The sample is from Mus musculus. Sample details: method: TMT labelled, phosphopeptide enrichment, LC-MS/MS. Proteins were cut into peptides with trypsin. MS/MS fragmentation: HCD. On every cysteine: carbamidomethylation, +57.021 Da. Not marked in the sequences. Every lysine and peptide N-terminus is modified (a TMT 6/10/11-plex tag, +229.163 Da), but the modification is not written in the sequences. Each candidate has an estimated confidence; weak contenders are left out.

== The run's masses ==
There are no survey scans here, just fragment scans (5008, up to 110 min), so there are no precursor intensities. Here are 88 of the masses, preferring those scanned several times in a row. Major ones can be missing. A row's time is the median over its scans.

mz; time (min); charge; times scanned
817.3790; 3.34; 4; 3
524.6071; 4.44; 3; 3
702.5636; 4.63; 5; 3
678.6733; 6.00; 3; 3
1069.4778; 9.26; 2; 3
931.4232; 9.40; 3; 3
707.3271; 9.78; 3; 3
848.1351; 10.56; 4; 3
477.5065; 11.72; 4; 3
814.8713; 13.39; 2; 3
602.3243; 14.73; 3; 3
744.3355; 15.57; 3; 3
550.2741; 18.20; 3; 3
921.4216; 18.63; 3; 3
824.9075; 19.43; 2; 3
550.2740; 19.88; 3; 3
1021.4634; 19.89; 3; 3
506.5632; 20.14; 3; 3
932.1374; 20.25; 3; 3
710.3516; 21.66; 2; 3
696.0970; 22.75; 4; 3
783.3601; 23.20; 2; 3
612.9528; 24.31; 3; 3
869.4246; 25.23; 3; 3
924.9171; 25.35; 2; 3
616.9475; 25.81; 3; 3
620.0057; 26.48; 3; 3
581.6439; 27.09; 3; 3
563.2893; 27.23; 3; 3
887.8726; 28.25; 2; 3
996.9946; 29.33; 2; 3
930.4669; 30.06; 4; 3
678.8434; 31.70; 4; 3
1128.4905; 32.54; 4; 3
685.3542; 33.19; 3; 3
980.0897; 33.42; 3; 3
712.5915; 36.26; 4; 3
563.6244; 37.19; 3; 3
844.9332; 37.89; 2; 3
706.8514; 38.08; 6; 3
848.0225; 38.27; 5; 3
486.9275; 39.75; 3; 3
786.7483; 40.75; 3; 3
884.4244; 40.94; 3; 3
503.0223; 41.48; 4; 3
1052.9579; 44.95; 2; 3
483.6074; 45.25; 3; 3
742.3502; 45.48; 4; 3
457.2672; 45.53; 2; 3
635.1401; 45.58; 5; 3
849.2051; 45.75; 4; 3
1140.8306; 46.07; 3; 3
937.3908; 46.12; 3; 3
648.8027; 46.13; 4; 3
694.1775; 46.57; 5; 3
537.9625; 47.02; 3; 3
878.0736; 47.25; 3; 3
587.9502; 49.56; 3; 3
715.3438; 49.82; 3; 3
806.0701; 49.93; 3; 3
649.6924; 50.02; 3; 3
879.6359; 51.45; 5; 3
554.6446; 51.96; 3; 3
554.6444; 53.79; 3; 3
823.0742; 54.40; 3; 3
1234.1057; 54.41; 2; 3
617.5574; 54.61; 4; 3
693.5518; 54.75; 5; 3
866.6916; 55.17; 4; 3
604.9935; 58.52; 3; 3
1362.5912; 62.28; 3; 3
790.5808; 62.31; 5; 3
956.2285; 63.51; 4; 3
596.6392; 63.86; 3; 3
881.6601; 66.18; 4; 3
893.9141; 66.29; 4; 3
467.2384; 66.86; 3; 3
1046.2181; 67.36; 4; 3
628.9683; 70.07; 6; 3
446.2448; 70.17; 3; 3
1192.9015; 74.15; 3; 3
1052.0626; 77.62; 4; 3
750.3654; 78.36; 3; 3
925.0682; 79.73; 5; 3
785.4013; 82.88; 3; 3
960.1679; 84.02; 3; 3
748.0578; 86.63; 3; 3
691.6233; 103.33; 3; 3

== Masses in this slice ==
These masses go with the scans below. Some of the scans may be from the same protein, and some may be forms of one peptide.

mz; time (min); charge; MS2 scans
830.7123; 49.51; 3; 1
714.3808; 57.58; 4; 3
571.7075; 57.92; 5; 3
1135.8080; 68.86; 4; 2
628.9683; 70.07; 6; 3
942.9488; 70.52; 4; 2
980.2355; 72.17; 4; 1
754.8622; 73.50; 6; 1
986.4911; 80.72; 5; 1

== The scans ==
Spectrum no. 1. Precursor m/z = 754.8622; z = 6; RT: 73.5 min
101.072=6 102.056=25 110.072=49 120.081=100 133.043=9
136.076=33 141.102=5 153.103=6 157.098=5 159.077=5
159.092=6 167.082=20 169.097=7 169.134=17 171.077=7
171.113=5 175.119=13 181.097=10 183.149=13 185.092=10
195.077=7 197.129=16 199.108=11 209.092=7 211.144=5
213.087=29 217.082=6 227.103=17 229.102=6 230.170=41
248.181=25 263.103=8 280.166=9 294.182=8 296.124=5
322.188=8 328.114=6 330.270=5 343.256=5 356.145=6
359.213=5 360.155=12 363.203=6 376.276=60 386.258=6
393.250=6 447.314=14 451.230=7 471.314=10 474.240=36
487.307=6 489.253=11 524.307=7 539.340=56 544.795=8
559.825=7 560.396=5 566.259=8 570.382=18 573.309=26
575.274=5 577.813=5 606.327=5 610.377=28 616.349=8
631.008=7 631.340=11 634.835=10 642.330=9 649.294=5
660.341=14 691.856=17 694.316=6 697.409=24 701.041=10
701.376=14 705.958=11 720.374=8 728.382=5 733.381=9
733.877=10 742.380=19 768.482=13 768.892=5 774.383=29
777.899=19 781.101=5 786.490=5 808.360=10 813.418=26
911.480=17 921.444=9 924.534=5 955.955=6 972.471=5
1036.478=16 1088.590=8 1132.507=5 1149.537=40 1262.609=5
Candidates:
- EDVSNFDPDFIKEEPVLT[Phospho]PIDEGHLPMINQDEFR (confidence 0.90)
Source protein: Protein kinase C eta type (Prkch, P23298)
Peak assignments:
mz,ion
101.072,imm Q
102.056,imm E
110.072,imm H
120.081,imm F
175.119,y1
230.170,intact tag
322.188,y2
328.114,int DPD
356.145,int EEP
359.213,b1
360.155,int FDP
451.230,y3
474.240,b2
566.259,y4
573.309,b3
575.274,y9²⁺
616.349,int KEE
642.330,b4-H2O
649.294,int PIDEGH
660.341,b4
694.316,y5
774.383,b5
808.360,y6
921.444,b6
955.955,y16²⁺
1036.478,b7
1132.507,y9-NH3
1149.537,y9

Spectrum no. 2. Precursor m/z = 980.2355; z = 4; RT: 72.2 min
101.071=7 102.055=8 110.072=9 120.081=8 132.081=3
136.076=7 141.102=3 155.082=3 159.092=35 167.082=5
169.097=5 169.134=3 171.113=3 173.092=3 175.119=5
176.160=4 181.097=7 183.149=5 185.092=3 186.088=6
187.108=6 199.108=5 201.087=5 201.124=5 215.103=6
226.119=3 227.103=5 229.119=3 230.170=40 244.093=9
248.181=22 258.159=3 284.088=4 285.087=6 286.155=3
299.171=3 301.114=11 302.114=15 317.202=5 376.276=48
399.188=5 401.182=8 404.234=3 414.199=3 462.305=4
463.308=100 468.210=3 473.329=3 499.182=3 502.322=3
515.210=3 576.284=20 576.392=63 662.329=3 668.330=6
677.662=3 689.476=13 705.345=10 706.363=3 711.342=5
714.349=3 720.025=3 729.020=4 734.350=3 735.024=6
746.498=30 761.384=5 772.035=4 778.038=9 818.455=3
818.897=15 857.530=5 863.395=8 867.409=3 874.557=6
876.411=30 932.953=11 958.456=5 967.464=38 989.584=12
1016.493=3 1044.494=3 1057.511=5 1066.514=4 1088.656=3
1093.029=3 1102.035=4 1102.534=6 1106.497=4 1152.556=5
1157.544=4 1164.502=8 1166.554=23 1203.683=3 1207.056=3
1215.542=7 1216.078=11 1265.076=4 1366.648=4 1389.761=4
Candidates:
- SSGDGTEWDKDDLS[Phospho]PTAEVWDVDQGLISK (confidence 0.98)
Source protein: Striatin-3 (Strn3, Q9ERG2)
Peak assignments:
mz,ion
101.071,imm Q
102.055,imm E
155.082,int TA-H2O
159.092,imm W
171.113,int GL
173.092,int TA
181.097,int PT-H2O
186.088,int QG
187.108,int DV-CO
199.108,int PT
201.087,int AE
201.124,int IS
215.103,int DV
229.119,int DL
230.170,intact tag
244.093,int DQ
258.159,int VW-CO
286.155,int VW
299.171,int QGL
301.114,int DQG
302.114,int WD
317.202,b1
376.276,y1
399.188,int PTAE
401.182,int VWD
404.234,b2
414.199,int DQGL
463.308,y2
576.284,b4
576.392,y3
689.476,y4
734.350,b6
746.498,y5
761.384,b10²⁺
818.897,b11²⁺
857.530,y6-NH3
863.395,b7
867.409,b12-H2O²⁺
874.557,y6
876.411,b12²⁺
932.953,b13²⁺
967.464,b14-H3PO4²⁺
989.584,y7
1066.514,b16-H3PO4²⁺
1088.656,y8
1102.035,b17-H3PO4²⁺
1102.534,b17-H3PO4²⁺+i
1106.497,b16-H2O²⁺
1164.502,b9
1166.554,b18-H3PO4²⁺
1203.683,y9
1215.542,b18²⁺
1216.078,b19-H3PO4²⁺
1265.076,b19²⁺
1366.648,b21-H3PO4²⁺
1389.761,y10

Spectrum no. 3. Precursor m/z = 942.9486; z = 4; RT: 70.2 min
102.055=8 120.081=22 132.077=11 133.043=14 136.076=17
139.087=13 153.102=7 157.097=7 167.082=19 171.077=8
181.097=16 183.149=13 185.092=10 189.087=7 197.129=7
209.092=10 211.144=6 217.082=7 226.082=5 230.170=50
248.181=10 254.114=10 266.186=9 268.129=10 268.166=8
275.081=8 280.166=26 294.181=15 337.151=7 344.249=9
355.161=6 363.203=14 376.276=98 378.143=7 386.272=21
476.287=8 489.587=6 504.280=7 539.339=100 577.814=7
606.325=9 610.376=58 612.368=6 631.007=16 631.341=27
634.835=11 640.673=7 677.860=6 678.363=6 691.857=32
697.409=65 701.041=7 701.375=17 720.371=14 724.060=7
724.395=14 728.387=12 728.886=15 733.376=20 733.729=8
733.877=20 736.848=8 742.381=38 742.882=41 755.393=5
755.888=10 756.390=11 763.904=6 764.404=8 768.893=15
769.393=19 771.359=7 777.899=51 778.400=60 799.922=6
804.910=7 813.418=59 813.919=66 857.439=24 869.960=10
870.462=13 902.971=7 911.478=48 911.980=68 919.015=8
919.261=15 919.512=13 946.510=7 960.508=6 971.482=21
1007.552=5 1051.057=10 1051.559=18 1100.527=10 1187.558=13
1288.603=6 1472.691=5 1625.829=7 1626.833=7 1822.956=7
Candidates:
- RPEFFTFGGNTAALT[Phospho]PLS[Phospho]PSTSENCSAYK (confidence 0.98)
Source protein: Trafficking protein particle complex 8 (Trappc8, A0A286YCX6)
Peak assignments:
mz,ion
102.055,imm E
120.081,imm F
133.043,imm C(cam)
136.076,imm Y
157.097,int PS-CO
167.082,int PS-H2O
171.077,int ST-H2O
183.149,int PL-CO
185.092,int PS
189.087,int ST
211.144,int PL
217.082,int SE
230.170,intact tag
275.081,int NC
376.276,y1
378.143,int PLS[Phospho]
386.272,b1
504.280,b6²⁺
539.339,y2
577.814,b7²⁺
606.325,b8²⁺
610.376,y3
612.368,b3
634.835,b9²⁺
691.857,b10²⁺
697.409,y4
733.376,b11-H2O²⁺
733.877,b11-H2O²⁺+i
736.848,y11²⁺
742.381,b11²⁺
742.882,b11²⁺+i
768.893,b12-H2O²⁺
769.393,b12-NH3²⁺
771.359,y12-H3PO4²⁺
777.899,b12²⁺
778.400,b12²⁺+i
804.910,b13-NH3²⁺
813.418,b13²⁺
813.919,b13²⁺+i
857.439,y5
869.960,b14²⁺
870.462,b14²⁺+i
911.478,b15-H3PO4²⁺
911.980,b15-H3PO4²⁺+i
971.482,y6
1007.552,b6
1100.527,y7
1187.558,y8
1288.603,y9
1472.691,y11
1625.829,b13
1626.833,b13+i

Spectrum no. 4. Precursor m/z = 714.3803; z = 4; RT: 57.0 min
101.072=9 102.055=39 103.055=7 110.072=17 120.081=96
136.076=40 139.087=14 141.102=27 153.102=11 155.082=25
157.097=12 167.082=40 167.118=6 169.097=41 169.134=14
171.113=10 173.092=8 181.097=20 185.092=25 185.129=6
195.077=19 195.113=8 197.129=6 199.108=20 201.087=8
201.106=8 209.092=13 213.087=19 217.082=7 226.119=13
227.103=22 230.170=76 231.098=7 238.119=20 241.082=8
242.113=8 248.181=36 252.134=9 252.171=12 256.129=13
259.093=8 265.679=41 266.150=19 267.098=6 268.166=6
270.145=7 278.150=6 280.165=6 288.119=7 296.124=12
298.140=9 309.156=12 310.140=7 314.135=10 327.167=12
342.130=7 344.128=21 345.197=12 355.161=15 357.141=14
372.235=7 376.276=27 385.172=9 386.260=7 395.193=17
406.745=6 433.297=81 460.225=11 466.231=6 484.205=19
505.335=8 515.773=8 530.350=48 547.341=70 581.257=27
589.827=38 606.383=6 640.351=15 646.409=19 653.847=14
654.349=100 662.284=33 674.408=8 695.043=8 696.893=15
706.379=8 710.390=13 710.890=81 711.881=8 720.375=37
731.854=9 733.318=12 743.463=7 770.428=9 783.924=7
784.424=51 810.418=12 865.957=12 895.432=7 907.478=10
Candidates:
- DKPTYDEIFYTLS[Phospho]PVNGK (confidence 0.75)
- DKPTYDEIFYT[Phospho]LSPVNGK (confidence 0.15)
- DKPTYDEIFY[Phospho]TLSPVNGK (confidence 0.05)
The peaks do not settle the modification site.
Source protein: EH domain-containing protein 1 (Ehd1, Q9WVK4)
Peak assignments (best match):
mz,ion
102.055,imm E
120.081,imm F
136.076,imm Y
230.170,intact tag
345.197,b1
372.235,y5²⁺
376.276,y1
406.745,y6-H3PO4²⁺
433.297,y2
547.341,y3
589.827,b6²⁺
646.409,y4
654.349,b7²⁺
710.890,b8²⁺
743.463,y5
784.424,b9²⁺
865.957,b10²⁺
907.478,b11-H2O²⁺

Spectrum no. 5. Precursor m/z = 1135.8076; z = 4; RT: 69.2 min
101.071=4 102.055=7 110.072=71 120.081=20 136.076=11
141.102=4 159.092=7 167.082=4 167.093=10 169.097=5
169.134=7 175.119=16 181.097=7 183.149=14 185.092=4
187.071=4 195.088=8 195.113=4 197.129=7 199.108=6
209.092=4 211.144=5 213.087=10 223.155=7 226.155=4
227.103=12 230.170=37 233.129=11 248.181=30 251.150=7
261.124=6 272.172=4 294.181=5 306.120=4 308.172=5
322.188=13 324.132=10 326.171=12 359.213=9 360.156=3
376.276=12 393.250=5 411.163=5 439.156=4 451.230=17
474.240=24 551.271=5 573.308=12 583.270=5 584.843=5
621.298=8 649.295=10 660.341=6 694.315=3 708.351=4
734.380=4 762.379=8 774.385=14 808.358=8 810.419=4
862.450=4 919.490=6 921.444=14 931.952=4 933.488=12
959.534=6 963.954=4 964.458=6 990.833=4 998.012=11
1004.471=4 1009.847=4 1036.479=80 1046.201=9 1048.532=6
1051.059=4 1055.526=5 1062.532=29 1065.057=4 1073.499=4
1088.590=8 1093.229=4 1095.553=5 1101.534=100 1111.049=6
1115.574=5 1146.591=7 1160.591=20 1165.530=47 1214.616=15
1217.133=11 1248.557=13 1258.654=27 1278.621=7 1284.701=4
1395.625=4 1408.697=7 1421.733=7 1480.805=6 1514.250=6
Against scan 1, the neutral mass is about 16.07 Da heavier. Shared peaks include scan 1's b5, b6, b7, y1, y2, y3, y5 and y6.
Candidates:
- EDVSNFDPDFIKEEPVLT[Phospho]PIDEGHLPM[Oxidation]INQDEFR (confidence 0.99)
Source protein: Protein kinase C eta type (Prkch, P23298)
Peak assignments:
mz,ion
101.071,imm Q
102.055,imm E
110.072,imm H
120.081,imm F
167.093,int GH-CO
169.134,int PV-CO
175.119,y1
183.149,int PI-CO
185.092,int DP-CO
187.071,int EG
195.088,int GH
197.129,int PV
199.108,int EP-CO
209.092,int EP-H2O
211.144,int PI
213.087,int DP
223.155,int HL-CO
227.103,int EP
230.170,intact tag
251.150,int HL
306.120,int EGH-H2O
308.172,int GHL
322.188,y2
324.132,int EGH
326.171,int EPV
359.213,b1
360.156,int FDP
439.156,int DEGH
451.230,y3
474.240,b2
551.271,y9-CH4SO²⁺
573.308,b3
583.270,y9²⁺
649.295,int PIDEGH
660.341,b4
694.315,y5
774.385,b5
808.358,y6
921.444,b6
931.952,y16-CH4SO²⁺
933.488,b12²⁺
959.534,int PDFIKE
963.954,y16²⁺
964.458,y16²⁺+i
998.012,b13²⁺
1036.479,b7
1062.532,b14²⁺
1101.534,y9-CH4SO
1111.049,b15²⁺
1160.591,b16²⁺
1165.530,y9
1214.616,y10-CH4SO
1217.133,b17²⁺
1248.557,b9
1258.654,b18-H3PO4²⁺
1278.621,y10
1395.625,b10
1408.697,y12-CH4SO

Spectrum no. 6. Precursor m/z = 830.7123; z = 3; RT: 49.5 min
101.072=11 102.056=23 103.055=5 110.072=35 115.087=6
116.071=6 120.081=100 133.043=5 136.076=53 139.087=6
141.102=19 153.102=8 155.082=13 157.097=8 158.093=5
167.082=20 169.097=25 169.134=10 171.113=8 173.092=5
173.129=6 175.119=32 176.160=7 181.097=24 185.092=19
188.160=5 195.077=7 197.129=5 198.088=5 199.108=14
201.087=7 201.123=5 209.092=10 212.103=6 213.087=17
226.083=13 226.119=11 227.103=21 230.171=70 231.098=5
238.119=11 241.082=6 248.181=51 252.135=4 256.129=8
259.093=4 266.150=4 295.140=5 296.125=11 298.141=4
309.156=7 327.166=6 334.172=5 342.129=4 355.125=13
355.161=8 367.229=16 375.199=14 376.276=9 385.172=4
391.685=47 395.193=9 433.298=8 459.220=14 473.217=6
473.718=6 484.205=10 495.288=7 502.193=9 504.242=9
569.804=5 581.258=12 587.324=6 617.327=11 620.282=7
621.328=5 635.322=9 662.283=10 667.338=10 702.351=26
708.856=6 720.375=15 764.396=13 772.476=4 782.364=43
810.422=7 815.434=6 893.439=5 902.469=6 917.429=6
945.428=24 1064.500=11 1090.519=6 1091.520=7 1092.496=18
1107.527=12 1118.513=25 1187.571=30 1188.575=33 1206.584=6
Candidates:
- HGAGDDYFIPS[Phospho]QEFLEAER (confidence 0.99)
Source protein: SPARC-like protein 1 (Sparcl1, P70663)
Peak assignments:
mz,ion
101.072,imm Q
102.056,imm E
110.072,imm H
120.081,imm F
136.076,imm Y
158.093,y1-NH3
175.119,y1
230.171,intact tag
334.172,b5²⁺
367.229,b1
375.199,y3
391.685,b6²⁺
473.217,b7²⁺
473.718,b7²⁺+i
495.288,b3
504.242,y4
617.327,y5
667.338,b5
764.396,y6
782.364,b6
893.439,y7
917.429,a7
945.428,b7
1064.500,a8
1090.519,y9-H3PO4
1091.520,y9-H3PO4+i
1092.496,b8
1187.571,b9-H2O
1188.575,b9-H2O+i

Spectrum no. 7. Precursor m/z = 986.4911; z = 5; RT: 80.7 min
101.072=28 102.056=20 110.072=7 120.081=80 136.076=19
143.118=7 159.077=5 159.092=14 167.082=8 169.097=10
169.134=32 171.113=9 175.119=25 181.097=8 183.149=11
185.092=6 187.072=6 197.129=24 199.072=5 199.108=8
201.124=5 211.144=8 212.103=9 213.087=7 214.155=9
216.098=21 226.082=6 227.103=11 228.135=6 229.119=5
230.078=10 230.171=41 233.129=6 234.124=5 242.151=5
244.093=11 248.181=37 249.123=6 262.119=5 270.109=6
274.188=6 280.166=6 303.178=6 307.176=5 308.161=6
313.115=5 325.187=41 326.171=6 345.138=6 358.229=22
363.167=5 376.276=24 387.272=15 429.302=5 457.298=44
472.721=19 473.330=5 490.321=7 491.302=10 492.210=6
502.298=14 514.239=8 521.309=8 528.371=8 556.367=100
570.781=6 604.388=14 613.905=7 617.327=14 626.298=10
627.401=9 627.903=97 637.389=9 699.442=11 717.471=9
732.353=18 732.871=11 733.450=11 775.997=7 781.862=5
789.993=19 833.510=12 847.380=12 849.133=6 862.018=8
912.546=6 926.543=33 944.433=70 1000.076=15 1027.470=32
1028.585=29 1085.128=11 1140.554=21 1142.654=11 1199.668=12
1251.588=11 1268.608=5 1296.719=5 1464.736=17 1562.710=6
Candidates:
- QVVPPFKPNISGEFGLDNFDSQFTNEPVQLT[Phospho]PDDDDIVR (confidence 0.99)
Source protein: Protein kinase C iota type (Prkci, Q62074)
Peak assignments:
mz,ion
101.072,imm Q
102.056,imm E
120.081,imm F
143.118,int GL-CO
159.077,int GE-CO
169.134,int VP-CO
171.113,int GL
175.119,y1
185.092,int PD-CO
187.072,int GE
197.129,int VP
199.108,int EP-CO
201.124,int IS
212.103,int PN
213.087,int PD
214.155,int QL-CO
216.098,int SQ
226.082,int NE-H2O
227.103,int EP
228.135,int NI
229.119,int LD
230.078,int DN
230.171,intact tag
234.124,int NF-CO
242.151,int QL
244.093,int NE
249.123,int FT
262.119,int NF
274.188,y2
308.161,int EPV-H2O
325.187,int PNI
326.171,int EPV
345.138,int TNE
358.229,b1
363.167,int SQF
387.272,y3
429.302,a2
457.298,b2
472.721,y8²⁺
492.210,int FTNE
502.298,y4
514.239,y9-H3PO4²⁺
528.371,a3
556.367,b3
570.781,y10-H3PO4²⁺
617.327,y5
627.903,b7²⁺
699.442,int PPFK
732.353,y6
732.871,y13-H3PO4²⁺
733.450,b9²⁺
781.862,y13²⁺
789.993,b10²⁺
833.510,b11²⁺
847.380,y7
862.018,b12²⁺
926.543,b13²⁺
944.433,y8
1000.076,b14²⁺
1027.470,y17²⁺
1028.585,b15²⁺
1085.128,b16²⁺
1140.554,y10-H3PO4
1199.668,b18²⁺
1268.608,y11-H3PO4
1464.736,y13-H3PO4
1562.710,y13

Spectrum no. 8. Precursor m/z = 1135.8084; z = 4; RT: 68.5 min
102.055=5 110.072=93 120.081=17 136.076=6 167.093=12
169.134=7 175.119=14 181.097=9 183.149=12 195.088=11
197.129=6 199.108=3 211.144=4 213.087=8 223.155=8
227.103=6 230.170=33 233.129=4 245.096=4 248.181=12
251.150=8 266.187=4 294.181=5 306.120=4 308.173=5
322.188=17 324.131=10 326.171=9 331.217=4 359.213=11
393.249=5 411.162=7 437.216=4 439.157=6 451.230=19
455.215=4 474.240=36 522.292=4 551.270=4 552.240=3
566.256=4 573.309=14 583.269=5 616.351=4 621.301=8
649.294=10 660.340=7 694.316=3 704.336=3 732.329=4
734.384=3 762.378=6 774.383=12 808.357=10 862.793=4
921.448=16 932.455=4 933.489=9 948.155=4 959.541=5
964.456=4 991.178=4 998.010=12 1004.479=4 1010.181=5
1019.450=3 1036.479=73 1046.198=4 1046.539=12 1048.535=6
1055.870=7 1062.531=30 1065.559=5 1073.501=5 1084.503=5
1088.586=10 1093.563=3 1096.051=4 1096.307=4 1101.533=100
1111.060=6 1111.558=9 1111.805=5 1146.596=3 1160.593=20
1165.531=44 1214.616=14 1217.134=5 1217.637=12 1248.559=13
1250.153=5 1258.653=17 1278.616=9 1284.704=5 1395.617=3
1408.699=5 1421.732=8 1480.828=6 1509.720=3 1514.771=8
The same precursor as scan 5. Shared peaks include scan 5's y1, y2, y3, y5, y6, y9, y9²⁺ and y10.
Candidates:
- EDVSNFDPDFIKEEPVLT[Phospho]PIDEGHLPM[Oxidation]INQDEFR (confidence 0.99)
Source protein: Protein kinase C eta type (Prkch, P23298)
Peak assignments:
mz,ion
102.055,imm E
110.072,imm H
120.081,imm F
167.093,int GH-CO
169.134,int PV-CO
175.119,y1
183.149,int PI-CO
195.088,int GH
197.129,int PV
199.108,int EP-CO
211.144,int PI
213.087,int DP
223.155,int HL-CO
227.103,int EP
230.170,intact tag
245.096,int PM[Oxidation]
251.150,int HL
306.120,int EGH-H2O
308.173,int GHL
322.188,y2
324.131,int EGH
326.171,int EPV
331.217,a1
359.213,b1
437.216,int EGHL
439.157,int DEGH
451.230,y3
455.215,int EEPV
474.240,b2
551.270,y9-CH4SO²⁺
566.256,y4
573.309,b3
583.269,y9²⁺
616.351,int KEE
649.294,int PIDEGH
660.340,b4
694.316,y5
774.383,b5
808.357,y6
921.448,b6
933.489,b12²⁺
959.541,int PDFIKE
998.010,b13²⁺
1004.479,y8-CH4SO
1019.450,b7-NH3
1036.479,b7
1062.531,b14²⁺
1101.533,y9-CH4SO
1111.060,b15²⁺
1111.558,y19-H3PO4²⁺
1160.593,b16²⁺
1165.531,y9
1214.616,y10-CH4SO
1217.134,b17²⁺
1217.637,b17²⁺+i
1248.559,b9
1258.653,b18-H3PO4²⁺
1278.616,y10
1395.617,b10
1408.699,y12-CH4SO

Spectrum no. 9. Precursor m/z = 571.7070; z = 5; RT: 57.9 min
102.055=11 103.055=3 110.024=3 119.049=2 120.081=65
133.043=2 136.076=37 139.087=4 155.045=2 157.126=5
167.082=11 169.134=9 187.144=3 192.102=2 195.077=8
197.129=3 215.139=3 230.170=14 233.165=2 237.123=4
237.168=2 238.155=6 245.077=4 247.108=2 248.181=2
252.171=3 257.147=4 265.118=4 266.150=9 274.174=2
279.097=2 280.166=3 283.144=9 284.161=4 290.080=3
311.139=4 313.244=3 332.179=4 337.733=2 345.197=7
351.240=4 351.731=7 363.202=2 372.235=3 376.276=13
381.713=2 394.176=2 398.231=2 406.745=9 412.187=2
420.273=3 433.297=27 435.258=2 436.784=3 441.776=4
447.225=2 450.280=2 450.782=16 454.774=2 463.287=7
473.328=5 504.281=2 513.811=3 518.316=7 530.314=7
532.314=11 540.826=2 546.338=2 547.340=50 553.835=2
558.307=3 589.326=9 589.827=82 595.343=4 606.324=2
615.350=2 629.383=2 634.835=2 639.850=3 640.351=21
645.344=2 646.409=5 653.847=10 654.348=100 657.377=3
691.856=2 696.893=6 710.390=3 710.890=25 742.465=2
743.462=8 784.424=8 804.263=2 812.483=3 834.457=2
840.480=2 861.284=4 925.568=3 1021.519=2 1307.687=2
Candidates:
- DKPTYDEIFYTLS[Phospho]PVNGK (confidence 0.99)
Source protein: EH domain-containing protein 1 (Ehd1, Q9WVK4)
Peak assignments:
mz,ion
102.055,imm E
120.081,imm F
136.076,imm Y
169.134,int PV-CO
187.144,int TL-CO
197.129,int PV
215.139,int TL
230.170,intact tag
237.123,int TY-CO
245.077,int DE
247.108,int TY-H2O
265.118,int TY
274.174,y3²⁺
279.097,int YD
283.144,int FY-CO
311.139,int FY
345.197,b1
351.731,b2²⁺
372.235,y5²⁺
376.276,y1
394.176,int FYT-H2O
406.745,y6-H3PO4²⁺
412.187,int FYT
433.297,y2
441.776,b4-H2O²⁺
447.225,y6-NH3²⁺
450.782,b4²⁺
463.287,y7-H3PO4²⁺
513.811,y8-H3PO4²⁺
530.314,y3-NH3
532.314,b5²⁺
547.340,y3
589.827,b6²⁺
595.343,y9-H3PO4²⁺
629.383,y4-NH3
645.344,b7-H2O²⁺
646.409,y4
654.348,b7²⁺
710.890,b8²⁺
743.462,y5
784.424,b9²⁺
812.483,y6-H3PO4
925.568,y7-H3PO4
1307.687,b7

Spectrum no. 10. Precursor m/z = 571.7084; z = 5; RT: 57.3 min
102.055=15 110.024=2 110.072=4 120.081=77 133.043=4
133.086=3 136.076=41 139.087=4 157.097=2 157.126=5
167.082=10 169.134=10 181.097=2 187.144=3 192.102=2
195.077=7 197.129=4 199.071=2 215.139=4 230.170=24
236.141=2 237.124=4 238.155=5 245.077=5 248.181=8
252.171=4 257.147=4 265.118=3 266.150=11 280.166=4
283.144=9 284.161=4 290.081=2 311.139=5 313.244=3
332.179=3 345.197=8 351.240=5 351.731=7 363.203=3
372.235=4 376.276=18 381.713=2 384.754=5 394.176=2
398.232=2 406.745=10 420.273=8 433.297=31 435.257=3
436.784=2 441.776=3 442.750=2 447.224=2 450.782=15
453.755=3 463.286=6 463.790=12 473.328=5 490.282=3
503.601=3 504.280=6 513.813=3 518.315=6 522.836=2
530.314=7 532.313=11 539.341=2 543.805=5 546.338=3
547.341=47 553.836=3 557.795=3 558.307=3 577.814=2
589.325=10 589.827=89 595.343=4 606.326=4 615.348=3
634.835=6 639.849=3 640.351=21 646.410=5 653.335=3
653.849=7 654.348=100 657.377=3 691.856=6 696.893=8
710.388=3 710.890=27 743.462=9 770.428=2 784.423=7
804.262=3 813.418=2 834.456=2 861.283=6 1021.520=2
The same precursor as scan 9. Shared peaks include that scan's b8²⁺, b9²⁺, y1, y2, y3, y4, y5 and y5²⁺.
Candidates:
- DKPTYDEIFYTLS[Phospho]PVNGK (confidence 0.98)
Source protein: EH domain-containing protein 1 (Ehd1, Q9WVK4)
Peak assignments:
mz,ion
102.055,imm E
120.081,imm F
136.076,imm Y
169.134,int PV-CO
187.144,int TL-CO
197.129,int PV
215.139,int TL
230.170,intact tag
237.124,int TY-CO
245.077,int DE
265.118,int TY
283.144,int FY-CO
311.139,int FY
345.197,b1
351.731,b2²⁺
372.235,y5²⁺
376.276,y1
406.745,y6-H3PO4²⁺
433.297,y2
441.776,b4-H2O²⁺
447.224,y6-NH3²⁺
450.782,b4²⁺
463.286,y7-H3PO4²⁺
513.813,y8-H3PO4²⁺
530.314,y3-NH3
532.313,b5²⁺
547.341,y3
589.827,b6²⁺
595.343,y9-H3PO4²⁺
646.410,y4
654.348,b7²⁺
710.890,b8²⁺
743.462,y5
784.423,b9²⁺

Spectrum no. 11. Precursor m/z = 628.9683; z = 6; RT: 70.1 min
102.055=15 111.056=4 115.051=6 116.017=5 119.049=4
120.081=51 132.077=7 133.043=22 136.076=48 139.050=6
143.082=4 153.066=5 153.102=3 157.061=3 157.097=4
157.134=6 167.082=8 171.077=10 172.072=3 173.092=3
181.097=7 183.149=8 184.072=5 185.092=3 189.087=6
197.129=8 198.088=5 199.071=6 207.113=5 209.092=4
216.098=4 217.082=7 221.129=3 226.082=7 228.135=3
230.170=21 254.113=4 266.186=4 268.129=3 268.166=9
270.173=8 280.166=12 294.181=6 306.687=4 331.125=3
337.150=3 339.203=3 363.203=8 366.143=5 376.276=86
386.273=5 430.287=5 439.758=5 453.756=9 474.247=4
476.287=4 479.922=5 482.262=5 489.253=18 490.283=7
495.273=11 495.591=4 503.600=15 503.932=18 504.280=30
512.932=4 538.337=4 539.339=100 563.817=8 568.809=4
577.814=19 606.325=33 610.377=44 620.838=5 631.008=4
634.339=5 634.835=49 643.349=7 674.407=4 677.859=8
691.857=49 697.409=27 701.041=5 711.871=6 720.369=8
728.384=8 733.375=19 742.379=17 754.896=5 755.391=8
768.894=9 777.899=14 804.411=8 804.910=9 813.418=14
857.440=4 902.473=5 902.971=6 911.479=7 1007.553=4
Same neutral mass as scan 3, in a different charge state and at about the same time. Shared peaks include that scan's b11²⁺, b12²⁺, b13²⁺, y1, y2, y3, y4 and y5.
Candidates:
- RPEFFTFGGNTAALT[Phospho]PLS[Phospho]PSTSENCSAYK (confidence 0.60)
- RPEFFTFGGNTAALT[Phospho]PLSPS[Phospho]TSENCSAYK (confidence 0.10)
- RPEFFTFGGNTAALT[Phospho]PLSPSTS[Phospho]ENCSAYK (confidence 0.10)
- RPEFFTFGGNTAALT[Phospho]PLSPST[Phospho]SENCSAYK (confidence 0.10)
The peaks do not settle the modification site.
Source protein: Trafficking protein particle complex 8 (Trappc8, A0A286YCX6)
Peak assignments (best match):
mz,ion
102.055,imm E
115.051,int GG
120.081,imm F
133.043,imm C(cam)
136.076,imm Y
143.082,int AA
157.097,int PS-CO
167.082,int PS-H2O
171.077,int ST-H2O
172.072,int GN
173.092,int TA
185.092,int PS
189.087,int ST
198.088,int NT-H2O
199.071,int SE-H2O
216.098,int NT
217.082,int SE
230.170,intact tag
270.173,y2²⁺
306.687,b3²⁺
331.125,int SEN
366.143,int ALT[Phospho]
376.276,y1
386.273,b1
453.756,b5²⁺
495.273,b6-H2O²⁺
504.280,b6²⁺
539.339,y2
568.809,b7-H2O²⁺
577.814,b7²⁺
606.325,b8²⁺
610.377,y3
634.835,b9²⁺
691.857,b10²⁺
697.409,y4
733.375,b11-H2O²⁺
742.379,b11²⁺
768.894,b12-H2O²⁺
777.899,b12²⁺
804.411,b13-H2O²⁺
804.910,b13-NH3²⁺
813.418,b13²⁺
857.440,y5
911.479,b15-H3PO4²⁺
1007.553,b6

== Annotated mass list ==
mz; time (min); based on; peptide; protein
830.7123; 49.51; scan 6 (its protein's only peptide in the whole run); HGAGDDYFIPS[Phospho]QEFLEAER; Sparcl1 (rests on one peptide)
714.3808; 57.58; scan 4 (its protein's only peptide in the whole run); DKPTYDEIFYTLS[Phospho]PVNGK (site uncertain); Ehd1 (rests on one peptide)
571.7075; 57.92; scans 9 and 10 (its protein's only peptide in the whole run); DKPTYDEIFYTLS[Phospho]PVNGK; Ehd1 (rests on one peptide)
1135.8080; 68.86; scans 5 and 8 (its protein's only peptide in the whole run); EDVSNFDPDFIKEEPVLT[Phospho]PIDEGHLPM[Oxidation]INQDEFR; Prkch (rests on one peptide)
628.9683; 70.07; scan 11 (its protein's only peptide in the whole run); RPEFFTFGGNTAALT[Phospho]PLS[Phospho]PSTSENCSAYK (site uncertain); Trappc8 (rests on one peptide)
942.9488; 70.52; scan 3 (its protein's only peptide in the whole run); RPEFFTFGGNTAALT[Phospho]PLS[Phospho]PSTSENCSAYK; Trappc8 (rests on one peptide)
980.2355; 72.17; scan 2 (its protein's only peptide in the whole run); SSGDGTEWDKDDLS[Phospho]PTAEVWDVDQGLISK; Strn3 (rests on one peptide)
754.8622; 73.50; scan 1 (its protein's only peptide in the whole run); EDVSNFDPDFIKEEPVLT[Phospho]PIDEGHLPMINQDEFR; Prkch (rests on one peptide)
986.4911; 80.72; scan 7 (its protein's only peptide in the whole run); QVVPPFKPNISGEFGLDNFDSQFTNEPVQLT[Phospho]PDDDDIVR; Prkci (rests on one peptide)